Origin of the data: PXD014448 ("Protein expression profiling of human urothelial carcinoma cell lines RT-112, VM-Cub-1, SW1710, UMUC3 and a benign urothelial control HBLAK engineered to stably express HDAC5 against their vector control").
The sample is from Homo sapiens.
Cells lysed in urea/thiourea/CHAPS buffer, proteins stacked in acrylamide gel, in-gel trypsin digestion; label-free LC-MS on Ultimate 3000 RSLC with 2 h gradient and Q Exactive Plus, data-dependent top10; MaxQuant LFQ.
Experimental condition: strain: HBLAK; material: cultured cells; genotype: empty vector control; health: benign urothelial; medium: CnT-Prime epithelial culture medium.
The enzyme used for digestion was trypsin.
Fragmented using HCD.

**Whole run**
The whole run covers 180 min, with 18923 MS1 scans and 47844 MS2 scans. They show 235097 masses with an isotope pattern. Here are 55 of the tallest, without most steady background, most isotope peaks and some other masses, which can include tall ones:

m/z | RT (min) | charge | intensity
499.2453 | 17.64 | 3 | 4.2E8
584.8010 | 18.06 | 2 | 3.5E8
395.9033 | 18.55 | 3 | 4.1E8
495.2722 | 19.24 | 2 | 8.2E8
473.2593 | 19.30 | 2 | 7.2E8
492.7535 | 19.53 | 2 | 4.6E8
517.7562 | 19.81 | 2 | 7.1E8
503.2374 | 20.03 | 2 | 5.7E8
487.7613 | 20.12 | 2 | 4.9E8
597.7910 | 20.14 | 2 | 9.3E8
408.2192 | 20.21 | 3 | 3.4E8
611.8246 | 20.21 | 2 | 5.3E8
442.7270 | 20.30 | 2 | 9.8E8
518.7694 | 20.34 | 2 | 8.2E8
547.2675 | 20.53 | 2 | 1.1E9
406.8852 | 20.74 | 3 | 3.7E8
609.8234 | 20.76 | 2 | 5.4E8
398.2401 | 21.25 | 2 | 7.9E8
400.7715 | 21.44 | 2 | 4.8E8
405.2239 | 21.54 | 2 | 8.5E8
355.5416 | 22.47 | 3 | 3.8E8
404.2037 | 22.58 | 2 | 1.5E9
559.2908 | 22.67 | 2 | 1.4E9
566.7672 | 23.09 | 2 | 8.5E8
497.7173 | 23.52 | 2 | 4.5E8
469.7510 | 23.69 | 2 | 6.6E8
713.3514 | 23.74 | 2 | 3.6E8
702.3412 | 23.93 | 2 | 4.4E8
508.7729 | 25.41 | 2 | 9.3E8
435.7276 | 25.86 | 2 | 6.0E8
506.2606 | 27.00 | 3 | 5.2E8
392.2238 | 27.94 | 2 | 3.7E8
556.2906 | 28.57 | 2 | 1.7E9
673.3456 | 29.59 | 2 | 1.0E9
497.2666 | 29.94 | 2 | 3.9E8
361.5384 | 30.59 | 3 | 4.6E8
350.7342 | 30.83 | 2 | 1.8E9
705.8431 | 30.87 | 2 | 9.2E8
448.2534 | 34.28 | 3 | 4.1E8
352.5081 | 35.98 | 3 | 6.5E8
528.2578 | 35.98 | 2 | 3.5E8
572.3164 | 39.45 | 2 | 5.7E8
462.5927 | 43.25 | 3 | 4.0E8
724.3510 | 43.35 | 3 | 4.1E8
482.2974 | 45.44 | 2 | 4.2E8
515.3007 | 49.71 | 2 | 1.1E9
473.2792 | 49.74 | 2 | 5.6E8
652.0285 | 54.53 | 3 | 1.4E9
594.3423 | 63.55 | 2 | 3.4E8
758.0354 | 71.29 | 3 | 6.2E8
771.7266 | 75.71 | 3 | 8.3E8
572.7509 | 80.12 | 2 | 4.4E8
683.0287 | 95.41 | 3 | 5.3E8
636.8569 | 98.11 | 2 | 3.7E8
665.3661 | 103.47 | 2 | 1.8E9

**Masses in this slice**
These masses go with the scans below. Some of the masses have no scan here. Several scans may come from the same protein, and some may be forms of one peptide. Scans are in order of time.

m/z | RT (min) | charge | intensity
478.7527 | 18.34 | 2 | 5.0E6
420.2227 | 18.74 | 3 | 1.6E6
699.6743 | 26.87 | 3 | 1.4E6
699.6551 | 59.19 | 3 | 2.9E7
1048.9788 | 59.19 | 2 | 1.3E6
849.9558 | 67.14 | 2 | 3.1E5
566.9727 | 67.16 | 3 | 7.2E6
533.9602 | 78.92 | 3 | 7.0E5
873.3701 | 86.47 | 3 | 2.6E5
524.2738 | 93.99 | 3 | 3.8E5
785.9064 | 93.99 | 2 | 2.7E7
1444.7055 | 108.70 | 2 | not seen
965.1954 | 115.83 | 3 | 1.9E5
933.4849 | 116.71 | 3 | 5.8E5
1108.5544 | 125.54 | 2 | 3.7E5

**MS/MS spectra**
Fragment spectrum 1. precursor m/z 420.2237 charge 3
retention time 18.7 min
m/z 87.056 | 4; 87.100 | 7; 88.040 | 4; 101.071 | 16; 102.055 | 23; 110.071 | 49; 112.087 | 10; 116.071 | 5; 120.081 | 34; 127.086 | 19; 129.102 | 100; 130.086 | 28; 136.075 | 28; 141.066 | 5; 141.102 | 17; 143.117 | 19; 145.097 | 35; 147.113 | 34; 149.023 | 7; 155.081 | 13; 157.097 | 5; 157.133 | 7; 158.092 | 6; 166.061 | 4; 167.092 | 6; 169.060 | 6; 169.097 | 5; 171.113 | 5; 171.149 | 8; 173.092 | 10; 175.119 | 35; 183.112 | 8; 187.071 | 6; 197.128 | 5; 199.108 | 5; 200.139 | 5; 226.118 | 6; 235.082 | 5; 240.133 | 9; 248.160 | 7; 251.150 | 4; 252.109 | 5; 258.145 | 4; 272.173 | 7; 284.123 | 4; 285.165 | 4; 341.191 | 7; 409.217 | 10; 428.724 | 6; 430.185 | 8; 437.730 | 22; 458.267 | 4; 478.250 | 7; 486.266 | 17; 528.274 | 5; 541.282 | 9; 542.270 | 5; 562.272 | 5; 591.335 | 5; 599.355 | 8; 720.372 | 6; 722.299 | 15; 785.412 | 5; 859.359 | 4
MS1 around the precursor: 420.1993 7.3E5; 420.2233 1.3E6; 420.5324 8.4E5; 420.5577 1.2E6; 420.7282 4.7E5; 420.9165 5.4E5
Putative peptide: EGVVGPELHH[Carbamidomethyl]K
Estimated probability: 70%
Next best: another sequence or form [30%]
Marked peaks: {"y1": 147.113, "y2": 341.191, "y3": 478.250, "y4": 591.335, "y5": 720.372, "y6^2": 409.217, "y7^2": 437.730, "b2": 187.071, "y1-H2O": 129.102, "y1-NH3": 130.086, "y7-H2O^2": 428.724, "b2-H2O": 169.060, "a1": 102.055, "a3": 258.145, "GPE internal": 284.123, "imm H": 110.071}

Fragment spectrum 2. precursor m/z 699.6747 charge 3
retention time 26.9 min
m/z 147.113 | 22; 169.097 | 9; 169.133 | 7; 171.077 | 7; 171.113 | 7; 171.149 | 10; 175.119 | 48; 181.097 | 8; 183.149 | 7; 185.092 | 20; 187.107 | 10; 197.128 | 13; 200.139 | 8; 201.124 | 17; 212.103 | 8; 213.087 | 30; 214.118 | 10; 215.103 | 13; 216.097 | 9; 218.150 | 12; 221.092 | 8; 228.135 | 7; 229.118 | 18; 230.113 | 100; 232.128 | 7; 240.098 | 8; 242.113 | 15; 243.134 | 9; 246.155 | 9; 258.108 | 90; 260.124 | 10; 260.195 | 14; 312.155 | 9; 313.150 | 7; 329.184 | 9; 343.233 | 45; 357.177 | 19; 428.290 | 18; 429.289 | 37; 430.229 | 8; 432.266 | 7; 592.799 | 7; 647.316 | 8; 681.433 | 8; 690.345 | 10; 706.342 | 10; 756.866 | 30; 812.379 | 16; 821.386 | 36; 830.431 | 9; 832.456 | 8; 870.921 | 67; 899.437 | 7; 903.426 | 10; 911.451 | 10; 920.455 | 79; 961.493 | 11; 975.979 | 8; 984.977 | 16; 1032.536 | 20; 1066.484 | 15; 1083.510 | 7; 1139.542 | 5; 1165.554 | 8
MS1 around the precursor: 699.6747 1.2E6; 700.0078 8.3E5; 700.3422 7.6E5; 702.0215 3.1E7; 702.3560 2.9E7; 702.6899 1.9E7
Putative peptide: [Carbamidomethyl]-AEVVETTQVYTEEETRR
Estimated probability: 85%
Next best: another sequence or form [15%]
Marked peaks: {"y1": 175.119, "y3": 432.266, "y5": 690.345, "y8": 1083.510, "y11^2": 706.342, "y12^2": 756.866, "y13^2": 821.386, "y14^2": 870.921, "y16^2": 984.977, "b2": 258.108, "b3": 357.177, "y8-NH3": 1066.484, "y9-NH3": 1165.554, "y13-H2O^2": 812.379, "y15-H2O^2": 911.451, "y16-H2O^2": 975.979, "b2-H2O": 240.098, "a2": 230.113, "a3": 329.184, "QV-CO internal": 200.139, "EV-CO internal": 201.124, "QV internal": 228.135, "EV internal": 229.118, "TTQV internal": 430.229}

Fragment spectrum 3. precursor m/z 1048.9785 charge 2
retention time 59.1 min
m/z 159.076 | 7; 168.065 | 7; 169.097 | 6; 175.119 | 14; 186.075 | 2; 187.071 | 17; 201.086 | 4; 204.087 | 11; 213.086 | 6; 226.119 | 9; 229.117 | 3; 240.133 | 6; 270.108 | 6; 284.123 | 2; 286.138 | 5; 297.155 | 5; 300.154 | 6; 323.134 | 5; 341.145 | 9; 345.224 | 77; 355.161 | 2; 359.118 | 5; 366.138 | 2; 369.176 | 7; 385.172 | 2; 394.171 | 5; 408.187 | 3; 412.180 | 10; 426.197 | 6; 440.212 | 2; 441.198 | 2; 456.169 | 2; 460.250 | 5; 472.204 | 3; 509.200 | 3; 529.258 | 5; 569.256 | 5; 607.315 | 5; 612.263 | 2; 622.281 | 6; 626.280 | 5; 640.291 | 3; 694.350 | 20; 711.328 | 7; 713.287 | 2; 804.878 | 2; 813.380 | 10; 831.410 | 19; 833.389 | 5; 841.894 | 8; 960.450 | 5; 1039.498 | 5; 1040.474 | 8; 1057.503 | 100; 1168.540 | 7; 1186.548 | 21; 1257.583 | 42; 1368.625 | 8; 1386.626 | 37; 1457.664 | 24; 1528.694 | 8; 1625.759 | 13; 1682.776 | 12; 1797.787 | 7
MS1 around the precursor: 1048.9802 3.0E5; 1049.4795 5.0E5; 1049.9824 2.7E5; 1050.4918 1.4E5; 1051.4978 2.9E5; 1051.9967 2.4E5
Putative peptide: DALDGPAAEAEPEHSFDGLR
Estimated probability: 99%
Marked peaks: {"y1": 175.119, "y3": 345.224, "y4": 460.250, "y5": 607.315, "y6": 694.350, "y7": 831.410, "y8": 960.450, "y9": 1057.503, "y10": 1186.548, "y11": 1257.583, "y12": 1386.626, "y13": 1457.664, "y14": 1528.694, "y15": 1625.759, "y15^2": 813.380, "y16": 1682.776, "y16^2": 841.894, "y17": 1797.787, "b2": 187.071, "b3": 300.154, "b5": 472.204, "b6": 569.256, "b7": 640.291, "b8": 711.328, "y9-H2O": 1039.498, "y10-H2O": 1168.540, "y12-H2O": 1368.625, "b7-H2O": 622.281, "a2": 159.076, "PA internal": 169.097, "AE internal": 201.086, "GPA internal": 226.119, "LD internal": 229.117, "PAA internal": 240.133, "DGP internal": 270.108, "LDG internal": 286.138, "GPAA internal": 297.155, "DGPA internal": 341.145, "PAAE internal": 369.176, "PAAEA internal": 440.212, "PEHSFD internal": 713.287}

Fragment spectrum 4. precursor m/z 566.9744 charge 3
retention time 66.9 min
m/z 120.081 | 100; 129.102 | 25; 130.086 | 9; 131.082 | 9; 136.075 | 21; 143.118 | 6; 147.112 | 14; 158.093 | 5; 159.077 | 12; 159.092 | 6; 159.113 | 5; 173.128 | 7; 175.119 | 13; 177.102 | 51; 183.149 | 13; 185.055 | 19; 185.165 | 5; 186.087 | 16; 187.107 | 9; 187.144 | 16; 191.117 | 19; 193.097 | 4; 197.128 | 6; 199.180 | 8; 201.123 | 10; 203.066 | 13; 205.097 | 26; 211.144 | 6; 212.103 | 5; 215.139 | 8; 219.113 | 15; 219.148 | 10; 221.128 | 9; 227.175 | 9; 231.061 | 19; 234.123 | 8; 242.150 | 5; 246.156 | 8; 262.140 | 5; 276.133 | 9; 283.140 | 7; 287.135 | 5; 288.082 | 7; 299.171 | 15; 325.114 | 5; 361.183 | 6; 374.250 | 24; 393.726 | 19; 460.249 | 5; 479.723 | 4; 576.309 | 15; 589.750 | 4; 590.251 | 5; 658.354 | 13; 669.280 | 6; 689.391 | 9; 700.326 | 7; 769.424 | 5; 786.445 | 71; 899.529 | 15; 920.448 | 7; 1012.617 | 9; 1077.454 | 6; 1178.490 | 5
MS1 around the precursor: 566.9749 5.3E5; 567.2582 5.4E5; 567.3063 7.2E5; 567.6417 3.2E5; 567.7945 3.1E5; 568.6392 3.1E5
Putative peptide: DDGTGQLLLPLSDARK
Estimated probability: 99%
Marked peaks: {"y1": 147.112, "y3": 374.250, "y5": 576.309, "y6": 689.391, "y7": 786.445, "y7^2": 393.726, "y8": 899.529, "y9": 1012.617, "b2": 231.061, "b3": 288.082, "y1-H2O": 129.102, "y1-NH3": 130.086, "y7-NH3": 769.424, "b7-H2O": 669.280, "a2": 203.066, "TGQ internal": 287.135, "GQL internal": 299.171}

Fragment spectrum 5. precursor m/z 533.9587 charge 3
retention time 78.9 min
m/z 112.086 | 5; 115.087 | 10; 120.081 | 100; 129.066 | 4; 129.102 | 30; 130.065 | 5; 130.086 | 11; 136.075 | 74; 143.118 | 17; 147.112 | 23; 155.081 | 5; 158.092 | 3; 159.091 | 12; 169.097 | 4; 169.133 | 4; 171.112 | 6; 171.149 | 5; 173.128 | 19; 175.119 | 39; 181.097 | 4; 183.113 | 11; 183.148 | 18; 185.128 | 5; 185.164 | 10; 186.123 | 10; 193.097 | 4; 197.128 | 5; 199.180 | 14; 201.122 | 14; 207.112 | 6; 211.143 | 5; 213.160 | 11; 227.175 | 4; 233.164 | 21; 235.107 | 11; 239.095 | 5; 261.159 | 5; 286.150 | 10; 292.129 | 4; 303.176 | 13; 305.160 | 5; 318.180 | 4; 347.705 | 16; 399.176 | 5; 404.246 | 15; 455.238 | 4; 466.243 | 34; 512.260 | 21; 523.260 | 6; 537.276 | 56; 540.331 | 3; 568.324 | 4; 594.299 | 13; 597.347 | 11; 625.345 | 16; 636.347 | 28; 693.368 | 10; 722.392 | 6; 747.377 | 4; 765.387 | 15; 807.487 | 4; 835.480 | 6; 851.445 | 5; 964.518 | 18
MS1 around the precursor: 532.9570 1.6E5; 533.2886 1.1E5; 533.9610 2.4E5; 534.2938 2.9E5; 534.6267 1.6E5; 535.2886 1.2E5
Putative peptide: LGFH[Carbamidomethyl]LPLEVAYQR
Estimated probability: 40%
Next best: [Carbamidomethyl]-LGFHLPLEVAYQR [35%]; another sequence or form [25%]
Marked peaks, taking the likeliest candidate: {"y1": 175.119, "y2": 303.176, "y3": 466.243, "y4": 537.276, "y5": 636.347, "y6": 765.387, "b2": 171.112, "b3": 318.180, "b4": 512.260, "b5": 625.345, "b6": 722.392, "b7": 835.480, "b8": 964.518, "y1-NH3": 158.092, "y2-NH3": 286.150, "y6-H2O": 747.377, "a2": 143.118, "a5": 597.347, "a7": 807.487, "LP-CO internal": 183.148, "AY-CO internal": 207.112, "LP internal": 211.143, "AY internal": 235.107, "YQ internal": 292.129, "GFH[Carbamidomethyl] internal": 399.176, "FH[Carbamidomethyl]L internal": 455.238, "imm R-NH3": 112.086, "imm F": 120.081, "imm Y": 136.075}

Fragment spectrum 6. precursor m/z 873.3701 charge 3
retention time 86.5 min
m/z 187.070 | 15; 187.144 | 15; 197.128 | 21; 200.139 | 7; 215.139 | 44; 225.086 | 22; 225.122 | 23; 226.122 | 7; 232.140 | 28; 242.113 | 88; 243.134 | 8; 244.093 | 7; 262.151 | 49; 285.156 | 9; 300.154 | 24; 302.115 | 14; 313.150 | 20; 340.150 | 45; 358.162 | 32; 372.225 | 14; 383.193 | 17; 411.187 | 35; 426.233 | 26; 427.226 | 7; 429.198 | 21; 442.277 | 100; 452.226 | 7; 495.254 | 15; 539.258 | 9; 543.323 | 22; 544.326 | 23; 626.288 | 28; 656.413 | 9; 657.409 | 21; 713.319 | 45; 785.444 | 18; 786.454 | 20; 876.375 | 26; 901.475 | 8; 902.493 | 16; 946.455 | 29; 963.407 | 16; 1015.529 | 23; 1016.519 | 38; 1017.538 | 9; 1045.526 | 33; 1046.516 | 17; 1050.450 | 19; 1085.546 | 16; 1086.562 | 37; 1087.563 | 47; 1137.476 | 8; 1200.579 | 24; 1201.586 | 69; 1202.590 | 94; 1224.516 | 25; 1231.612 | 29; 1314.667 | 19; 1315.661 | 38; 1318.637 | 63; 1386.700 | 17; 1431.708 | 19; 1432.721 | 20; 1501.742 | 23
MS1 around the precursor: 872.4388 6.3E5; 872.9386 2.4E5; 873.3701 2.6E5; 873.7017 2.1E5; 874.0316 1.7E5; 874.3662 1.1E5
Putative peptide: GSFDATGSGFSMTFSSSSYSSSGYGR selected as M+1
Estimated probability: 90%
Marked peaks: {"y2": 232.140, "y4": 452.226, "y5": 539.258, "y6": 626.288, "y7": 713.319, "y8": 876.375, "y9": 963.407, "y10": 1050.450, "y11": 1137.476, "y12": 1224.516}

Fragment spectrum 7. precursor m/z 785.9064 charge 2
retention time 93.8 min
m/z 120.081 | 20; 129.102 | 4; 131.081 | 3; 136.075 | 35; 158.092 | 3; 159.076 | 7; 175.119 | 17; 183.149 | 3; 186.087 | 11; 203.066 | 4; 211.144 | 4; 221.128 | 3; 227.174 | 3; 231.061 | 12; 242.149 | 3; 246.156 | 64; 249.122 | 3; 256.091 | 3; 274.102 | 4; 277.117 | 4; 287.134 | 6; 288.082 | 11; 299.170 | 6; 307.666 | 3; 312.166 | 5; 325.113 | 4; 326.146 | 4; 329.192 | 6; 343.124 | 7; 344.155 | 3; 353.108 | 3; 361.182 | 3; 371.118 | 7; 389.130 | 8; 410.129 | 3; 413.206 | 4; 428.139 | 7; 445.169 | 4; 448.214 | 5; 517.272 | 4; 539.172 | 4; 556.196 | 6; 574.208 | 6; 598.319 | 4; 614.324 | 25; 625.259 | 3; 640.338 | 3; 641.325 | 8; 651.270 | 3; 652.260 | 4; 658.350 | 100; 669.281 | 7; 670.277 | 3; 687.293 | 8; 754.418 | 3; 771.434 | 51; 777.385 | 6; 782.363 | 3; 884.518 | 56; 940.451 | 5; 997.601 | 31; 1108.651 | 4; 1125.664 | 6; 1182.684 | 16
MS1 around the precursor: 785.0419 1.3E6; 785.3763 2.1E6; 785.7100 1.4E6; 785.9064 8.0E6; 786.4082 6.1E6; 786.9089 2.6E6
Relative to scan 4, this peptide measures about 128.10 Da lighter. Shared peaks include that scan's b2 and b3. Shifted by that mass: scan 4's y5 to 448.214 (y4 here), y7 to 658.350 (y6 here), y8 to 771.434 (y7 here), y9 to 884.518 (y8 here).
Putative peptide: DDGTGQLLLPLSDAR
Estimated probability: 99%
Marked peaks: {"y1": 175.119, "y2": 246.156, "y3": 361.182, "y4": 448.214, "y6": 658.350, "y7": 771.434, "y8": 884.518, "y9": 997.601, "y10": 1125.664, "y11": 1182.684, "b2": 231.061, "b3": 288.082, "b4": 389.130, "b6": 574.208, "b7": 687.293, "y1-NH3": 158.092, "y3-NH3": 344.155, "y6-H2O": 640.338, "y6-NH3": 641.325, "b4-H2O": 371.118, "b5-H2O": 428.139, "b6-H2O": 556.196, "b7-H2O": 669.281, "b8-H2O": 782.363, "a2": 203.066, "precursor-NH3^2": 777.385, "GT-CO internal": 131.081, "GT internal": 159.076, "LP-CO internal": 183.149, "GQ internal": 186.087, "LP internal": 211.144, "LL internal": 227.174, "QL internal": 242.149, "DGT-H2O internal": 256.091, "DGT internal": 274.102, "TGQ internal": 287.134, "GQL internal": 299.170, "PLSD internal": 413.206}
Probably co-isolated: QKDFLDGVYAFEYYPSTPGR (3+), giving y3 329.192, y5 517.272, y6 614.324, y8 940.451

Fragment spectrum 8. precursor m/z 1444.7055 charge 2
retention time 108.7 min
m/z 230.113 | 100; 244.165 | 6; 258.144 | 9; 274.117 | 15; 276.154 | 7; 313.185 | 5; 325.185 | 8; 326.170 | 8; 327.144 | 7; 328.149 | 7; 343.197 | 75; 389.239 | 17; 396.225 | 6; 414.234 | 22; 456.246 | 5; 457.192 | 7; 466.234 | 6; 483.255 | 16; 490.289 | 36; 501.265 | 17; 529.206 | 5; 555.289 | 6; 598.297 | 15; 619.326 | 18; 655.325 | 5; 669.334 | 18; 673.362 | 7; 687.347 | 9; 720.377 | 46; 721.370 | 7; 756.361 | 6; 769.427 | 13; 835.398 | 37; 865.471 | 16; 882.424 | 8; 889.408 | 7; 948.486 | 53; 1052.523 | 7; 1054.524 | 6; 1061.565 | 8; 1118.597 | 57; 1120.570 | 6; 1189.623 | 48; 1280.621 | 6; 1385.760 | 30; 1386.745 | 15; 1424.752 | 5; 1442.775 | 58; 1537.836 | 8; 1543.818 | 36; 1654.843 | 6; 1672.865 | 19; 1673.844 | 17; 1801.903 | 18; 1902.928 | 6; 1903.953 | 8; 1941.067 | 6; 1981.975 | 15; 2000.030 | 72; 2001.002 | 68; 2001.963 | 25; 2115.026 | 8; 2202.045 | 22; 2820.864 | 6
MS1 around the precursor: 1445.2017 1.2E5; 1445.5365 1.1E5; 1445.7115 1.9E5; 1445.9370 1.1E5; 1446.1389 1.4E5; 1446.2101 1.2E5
Putative peptide: TQLASWSDPTEETGPVAGILDTETLEK
Estimated probability: 99%
Marked peaks: {"y2": 276.154, "y3": 389.239, "y4": 490.289, "y5": 619.326, "y6": 720.377, "y7": 835.398, "y8": 948.486, "y9": 1061.565, "y10": 1118.597, "y11": 1189.623, "y13": 1385.760, "y14": 1442.775, "y15": 1543.818, "y16": 1672.865, "y17": 1801.903, "y18": 1902.928, "y19": 2000.030, "y20": 2115.026, "y21": 2202.045, "b2": 230.113, "b3": 343.197, "b4": 414.234, "b5": 501.265, "b6": 687.347, "b8": 889.408, "y2-H2O": 258.144, "y14-H2O": 1424.752, "y16-H2O": 1654.843, "y19-H2O": 1981.975, "b3-H2O": 325.185, "b3-NH3": 326.170, "b4-H2O": 396.225, "b5-H2O": 483.255, "b6-H2O": 669.334, "b7-H2O": 756.361, "SW internal": 274.117, "QLA internal": 313.185, "PTE internal": 328.149, "PTEE internal": 457.192}

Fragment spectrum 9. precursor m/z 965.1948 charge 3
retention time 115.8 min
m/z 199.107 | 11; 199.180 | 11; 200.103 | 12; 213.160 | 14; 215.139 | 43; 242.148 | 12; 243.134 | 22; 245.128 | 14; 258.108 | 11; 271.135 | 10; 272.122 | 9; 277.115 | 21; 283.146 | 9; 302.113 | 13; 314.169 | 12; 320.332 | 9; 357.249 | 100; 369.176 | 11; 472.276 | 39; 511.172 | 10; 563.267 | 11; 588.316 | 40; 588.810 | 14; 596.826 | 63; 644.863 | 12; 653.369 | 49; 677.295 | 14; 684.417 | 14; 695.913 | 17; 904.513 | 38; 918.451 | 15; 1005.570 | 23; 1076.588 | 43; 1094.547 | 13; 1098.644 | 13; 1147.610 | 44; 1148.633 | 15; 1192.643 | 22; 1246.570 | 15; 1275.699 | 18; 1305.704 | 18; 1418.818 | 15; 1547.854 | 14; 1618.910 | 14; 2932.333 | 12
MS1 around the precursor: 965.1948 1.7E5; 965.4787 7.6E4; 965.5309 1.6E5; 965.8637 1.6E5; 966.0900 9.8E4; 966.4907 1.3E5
Putative peptide: KGIIRPGTAFELLEAQAATGYVIDPIK and a sodium ion in place of a proton (+21.982 Da), position not fixed by the fragments
Estimated probability: 40%
Next best: another sequence or form [60%]
Marked peaks: {"y3": 357.249, "y4": 472.276, "y6": 684.417, "y8": 904.513, "y9": 1005.570, "y10": 1076.588, "y12": 1275.699, "b11": 1192.643, "b11^2": 596.826, "b12": 1305.704, "b12^2": 653.369, "b13": 1418.818, "b14": 1547.854, "b15": 1618.910, "b11-NH3^2": 588.316, "b12-NH3^2": 644.863, "AQ internal": 200.103, "VI internal": 213.160, "LE-CO internal": 215.139, "LE internal": 243.134, "LEA internal": 314.169}

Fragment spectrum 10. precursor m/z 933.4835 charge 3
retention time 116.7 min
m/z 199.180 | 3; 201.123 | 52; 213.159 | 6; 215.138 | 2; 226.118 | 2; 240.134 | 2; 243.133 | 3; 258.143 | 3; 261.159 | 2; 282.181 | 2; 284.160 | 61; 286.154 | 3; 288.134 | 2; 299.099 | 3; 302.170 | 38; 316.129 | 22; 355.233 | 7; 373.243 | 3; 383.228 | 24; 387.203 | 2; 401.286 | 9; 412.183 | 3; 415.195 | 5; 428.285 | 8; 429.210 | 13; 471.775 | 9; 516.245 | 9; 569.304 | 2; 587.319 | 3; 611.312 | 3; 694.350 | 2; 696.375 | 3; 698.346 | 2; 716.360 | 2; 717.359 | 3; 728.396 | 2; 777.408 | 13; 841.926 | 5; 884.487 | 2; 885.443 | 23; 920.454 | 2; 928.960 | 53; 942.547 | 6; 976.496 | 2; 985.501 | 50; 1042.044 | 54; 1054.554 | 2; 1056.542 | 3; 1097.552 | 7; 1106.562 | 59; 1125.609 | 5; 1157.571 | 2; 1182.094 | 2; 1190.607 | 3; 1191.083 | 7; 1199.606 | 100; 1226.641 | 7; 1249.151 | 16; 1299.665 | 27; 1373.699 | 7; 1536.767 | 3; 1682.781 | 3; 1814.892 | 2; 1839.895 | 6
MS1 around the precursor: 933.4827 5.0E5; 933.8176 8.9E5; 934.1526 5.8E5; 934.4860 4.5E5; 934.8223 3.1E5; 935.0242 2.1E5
Putative peptide: TVTVWELISSEYFTAEQRQELLR
Estimated probability: 99%
Marked peaks: {"y3": 401.286, "y7^2": 471.775, "y12^2": 777.408, "y13^2": 841.926, "y14^2": 885.443, "y15^2": 928.960, "y16^2": 985.501, "y17^2": 1042.044, "y18^2": 1106.562, "y19^2": 1199.606, "y21^2": 1299.665, "b2": 201.123, "b3": 302.170, "b5": 587.319, "b6": 716.360, "y8-NH3": 1054.554, "y9-NH3": 1125.609, "y10-NH3": 1226.641, "y12-NH3": 1536.767, "y15-NH3": 1839.895, "y15-NH3^2": 920.454, "y16-H2O^2": 976.496, "y18-H2O^2": 1097.552, "y19-H2O^2": 1190.607, "b3-H2O": 284.160, "b4-H2O": 383.228, "b5-H2O": 569.304, "b6-H2O": 698.346, "EL-CO internal": 215.138, "EL internal": 243.133, "VW internal": 286.154, "WE-CO internal": 288.134, "WE internal": 316.129, "TVW internal": 387.203, "YFT internal": 412.183, "VWE internal": 415.195, "WEL internal": 429.210, "TVWE internal": 516.245}

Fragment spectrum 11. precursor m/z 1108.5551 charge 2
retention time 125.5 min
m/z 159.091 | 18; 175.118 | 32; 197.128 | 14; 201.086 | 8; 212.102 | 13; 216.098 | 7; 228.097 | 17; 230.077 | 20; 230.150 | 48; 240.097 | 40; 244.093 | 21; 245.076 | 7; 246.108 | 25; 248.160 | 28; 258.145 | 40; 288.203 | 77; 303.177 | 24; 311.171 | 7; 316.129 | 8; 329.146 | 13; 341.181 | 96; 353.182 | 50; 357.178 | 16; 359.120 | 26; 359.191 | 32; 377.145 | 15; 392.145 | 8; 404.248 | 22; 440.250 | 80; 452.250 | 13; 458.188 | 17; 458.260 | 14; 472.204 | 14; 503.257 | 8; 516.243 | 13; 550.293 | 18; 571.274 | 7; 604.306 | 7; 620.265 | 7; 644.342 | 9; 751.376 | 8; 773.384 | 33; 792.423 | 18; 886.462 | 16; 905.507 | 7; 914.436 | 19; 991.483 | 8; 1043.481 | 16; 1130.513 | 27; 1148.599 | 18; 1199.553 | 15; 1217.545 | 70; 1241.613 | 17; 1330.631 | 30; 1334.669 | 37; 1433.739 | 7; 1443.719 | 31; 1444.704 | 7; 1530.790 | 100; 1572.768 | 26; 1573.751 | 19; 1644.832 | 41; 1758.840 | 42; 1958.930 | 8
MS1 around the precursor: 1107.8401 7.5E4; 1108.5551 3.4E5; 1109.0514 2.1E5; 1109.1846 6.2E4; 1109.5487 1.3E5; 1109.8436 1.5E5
Putative peptide: [Carbamidomethyl]-TVTVWELISSEYFTAEQR
Estimated probability: 40%
Next best: another sequence or form [60%]
Marked peaks: {"y1": 175.118, "y2": 303.177, "y4": 503.257, "y5": 604.306, "y6": 751.376, "y7": 914.436, "y8": 1043.481, "y9": 1130.513, "y10": 1217.545, "y11": 1330.631, "y12": 1443.719, "y13": 1572.768, "y14": 1758.840, "y16": 1958.930, "b2": 258.145, "b3": 359.191, "b4": 458.260, "b5": 644.342, "b6": 773.384, "b7": 886.462, "y10-H2O": 1199.553, "b3-H2O": 341.181, "b4-H2O": 440.250, "a2": 230.150, "AE internal": 201.086, "WE internal": 316.129, "AEQ internal": 329.146, "TVWE internal": 516.243, "imm W": 159.091}

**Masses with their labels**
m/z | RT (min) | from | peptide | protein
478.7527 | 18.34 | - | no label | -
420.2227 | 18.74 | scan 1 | EGVVGPELHH[Carbamidomethyl]K (uncertain) | PLEC, if the peptide is right
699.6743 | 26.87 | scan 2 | [Carbamidomethyl]-AEVVETTQVYTEEETRR | PLEC
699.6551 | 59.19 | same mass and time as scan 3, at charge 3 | DALDGPAAEAEPEHSFDGLR | PLEC
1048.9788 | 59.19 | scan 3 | DALDGPAAEAEPEHSFDGLR | PLEC
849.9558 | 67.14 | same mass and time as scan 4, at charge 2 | DDGTGQLLLPLSDARK | PLEC
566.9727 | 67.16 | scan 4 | DDGTGQLLLPLSDARK | PLEC
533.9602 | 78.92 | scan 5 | LGFH[Carbamidomethyl]LPLEVAYQR (only a guess) | PLEC, if the peptide is right
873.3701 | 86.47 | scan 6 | GSFDATGSGFSMTFSSSSYSSSGYGR selected as M+1 | PLEC
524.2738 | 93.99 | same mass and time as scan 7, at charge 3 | DDGTGQLLLPLSDAR | PLEC
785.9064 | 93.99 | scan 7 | DDGTGQLLLPLSDAR | PLEC
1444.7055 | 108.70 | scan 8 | TQLASWSDPTEETGPVAGILDTETLEK | PLEC
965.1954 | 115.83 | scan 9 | KGIIRPGTAFELLEAQAATGYVIDPIK plus a sodium ion in place of a proton (+21.982 Da), site not determined (only a guess) | PLEC, if the peptide is right
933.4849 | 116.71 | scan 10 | TVTVWELISSEYFTAEQRQELLR | PLEC
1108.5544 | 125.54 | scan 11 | [Carbamidomethyl]-TVTVWELISSEYFTAEQR (only a guess) | PLEC, if the peptide is right

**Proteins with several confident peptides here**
- Scans 2, 3, 4, 6, 7, 8 and 10: 7 peptides of Plectin (PLEC, Q15149). These scans cover residues 2768-2787, 3387-3409, 3686-3702, 4004-4019, 4402-4428 and 4641-4666 of its 4684 residues. Scans 1, 5, 9 and 11 may belong here too.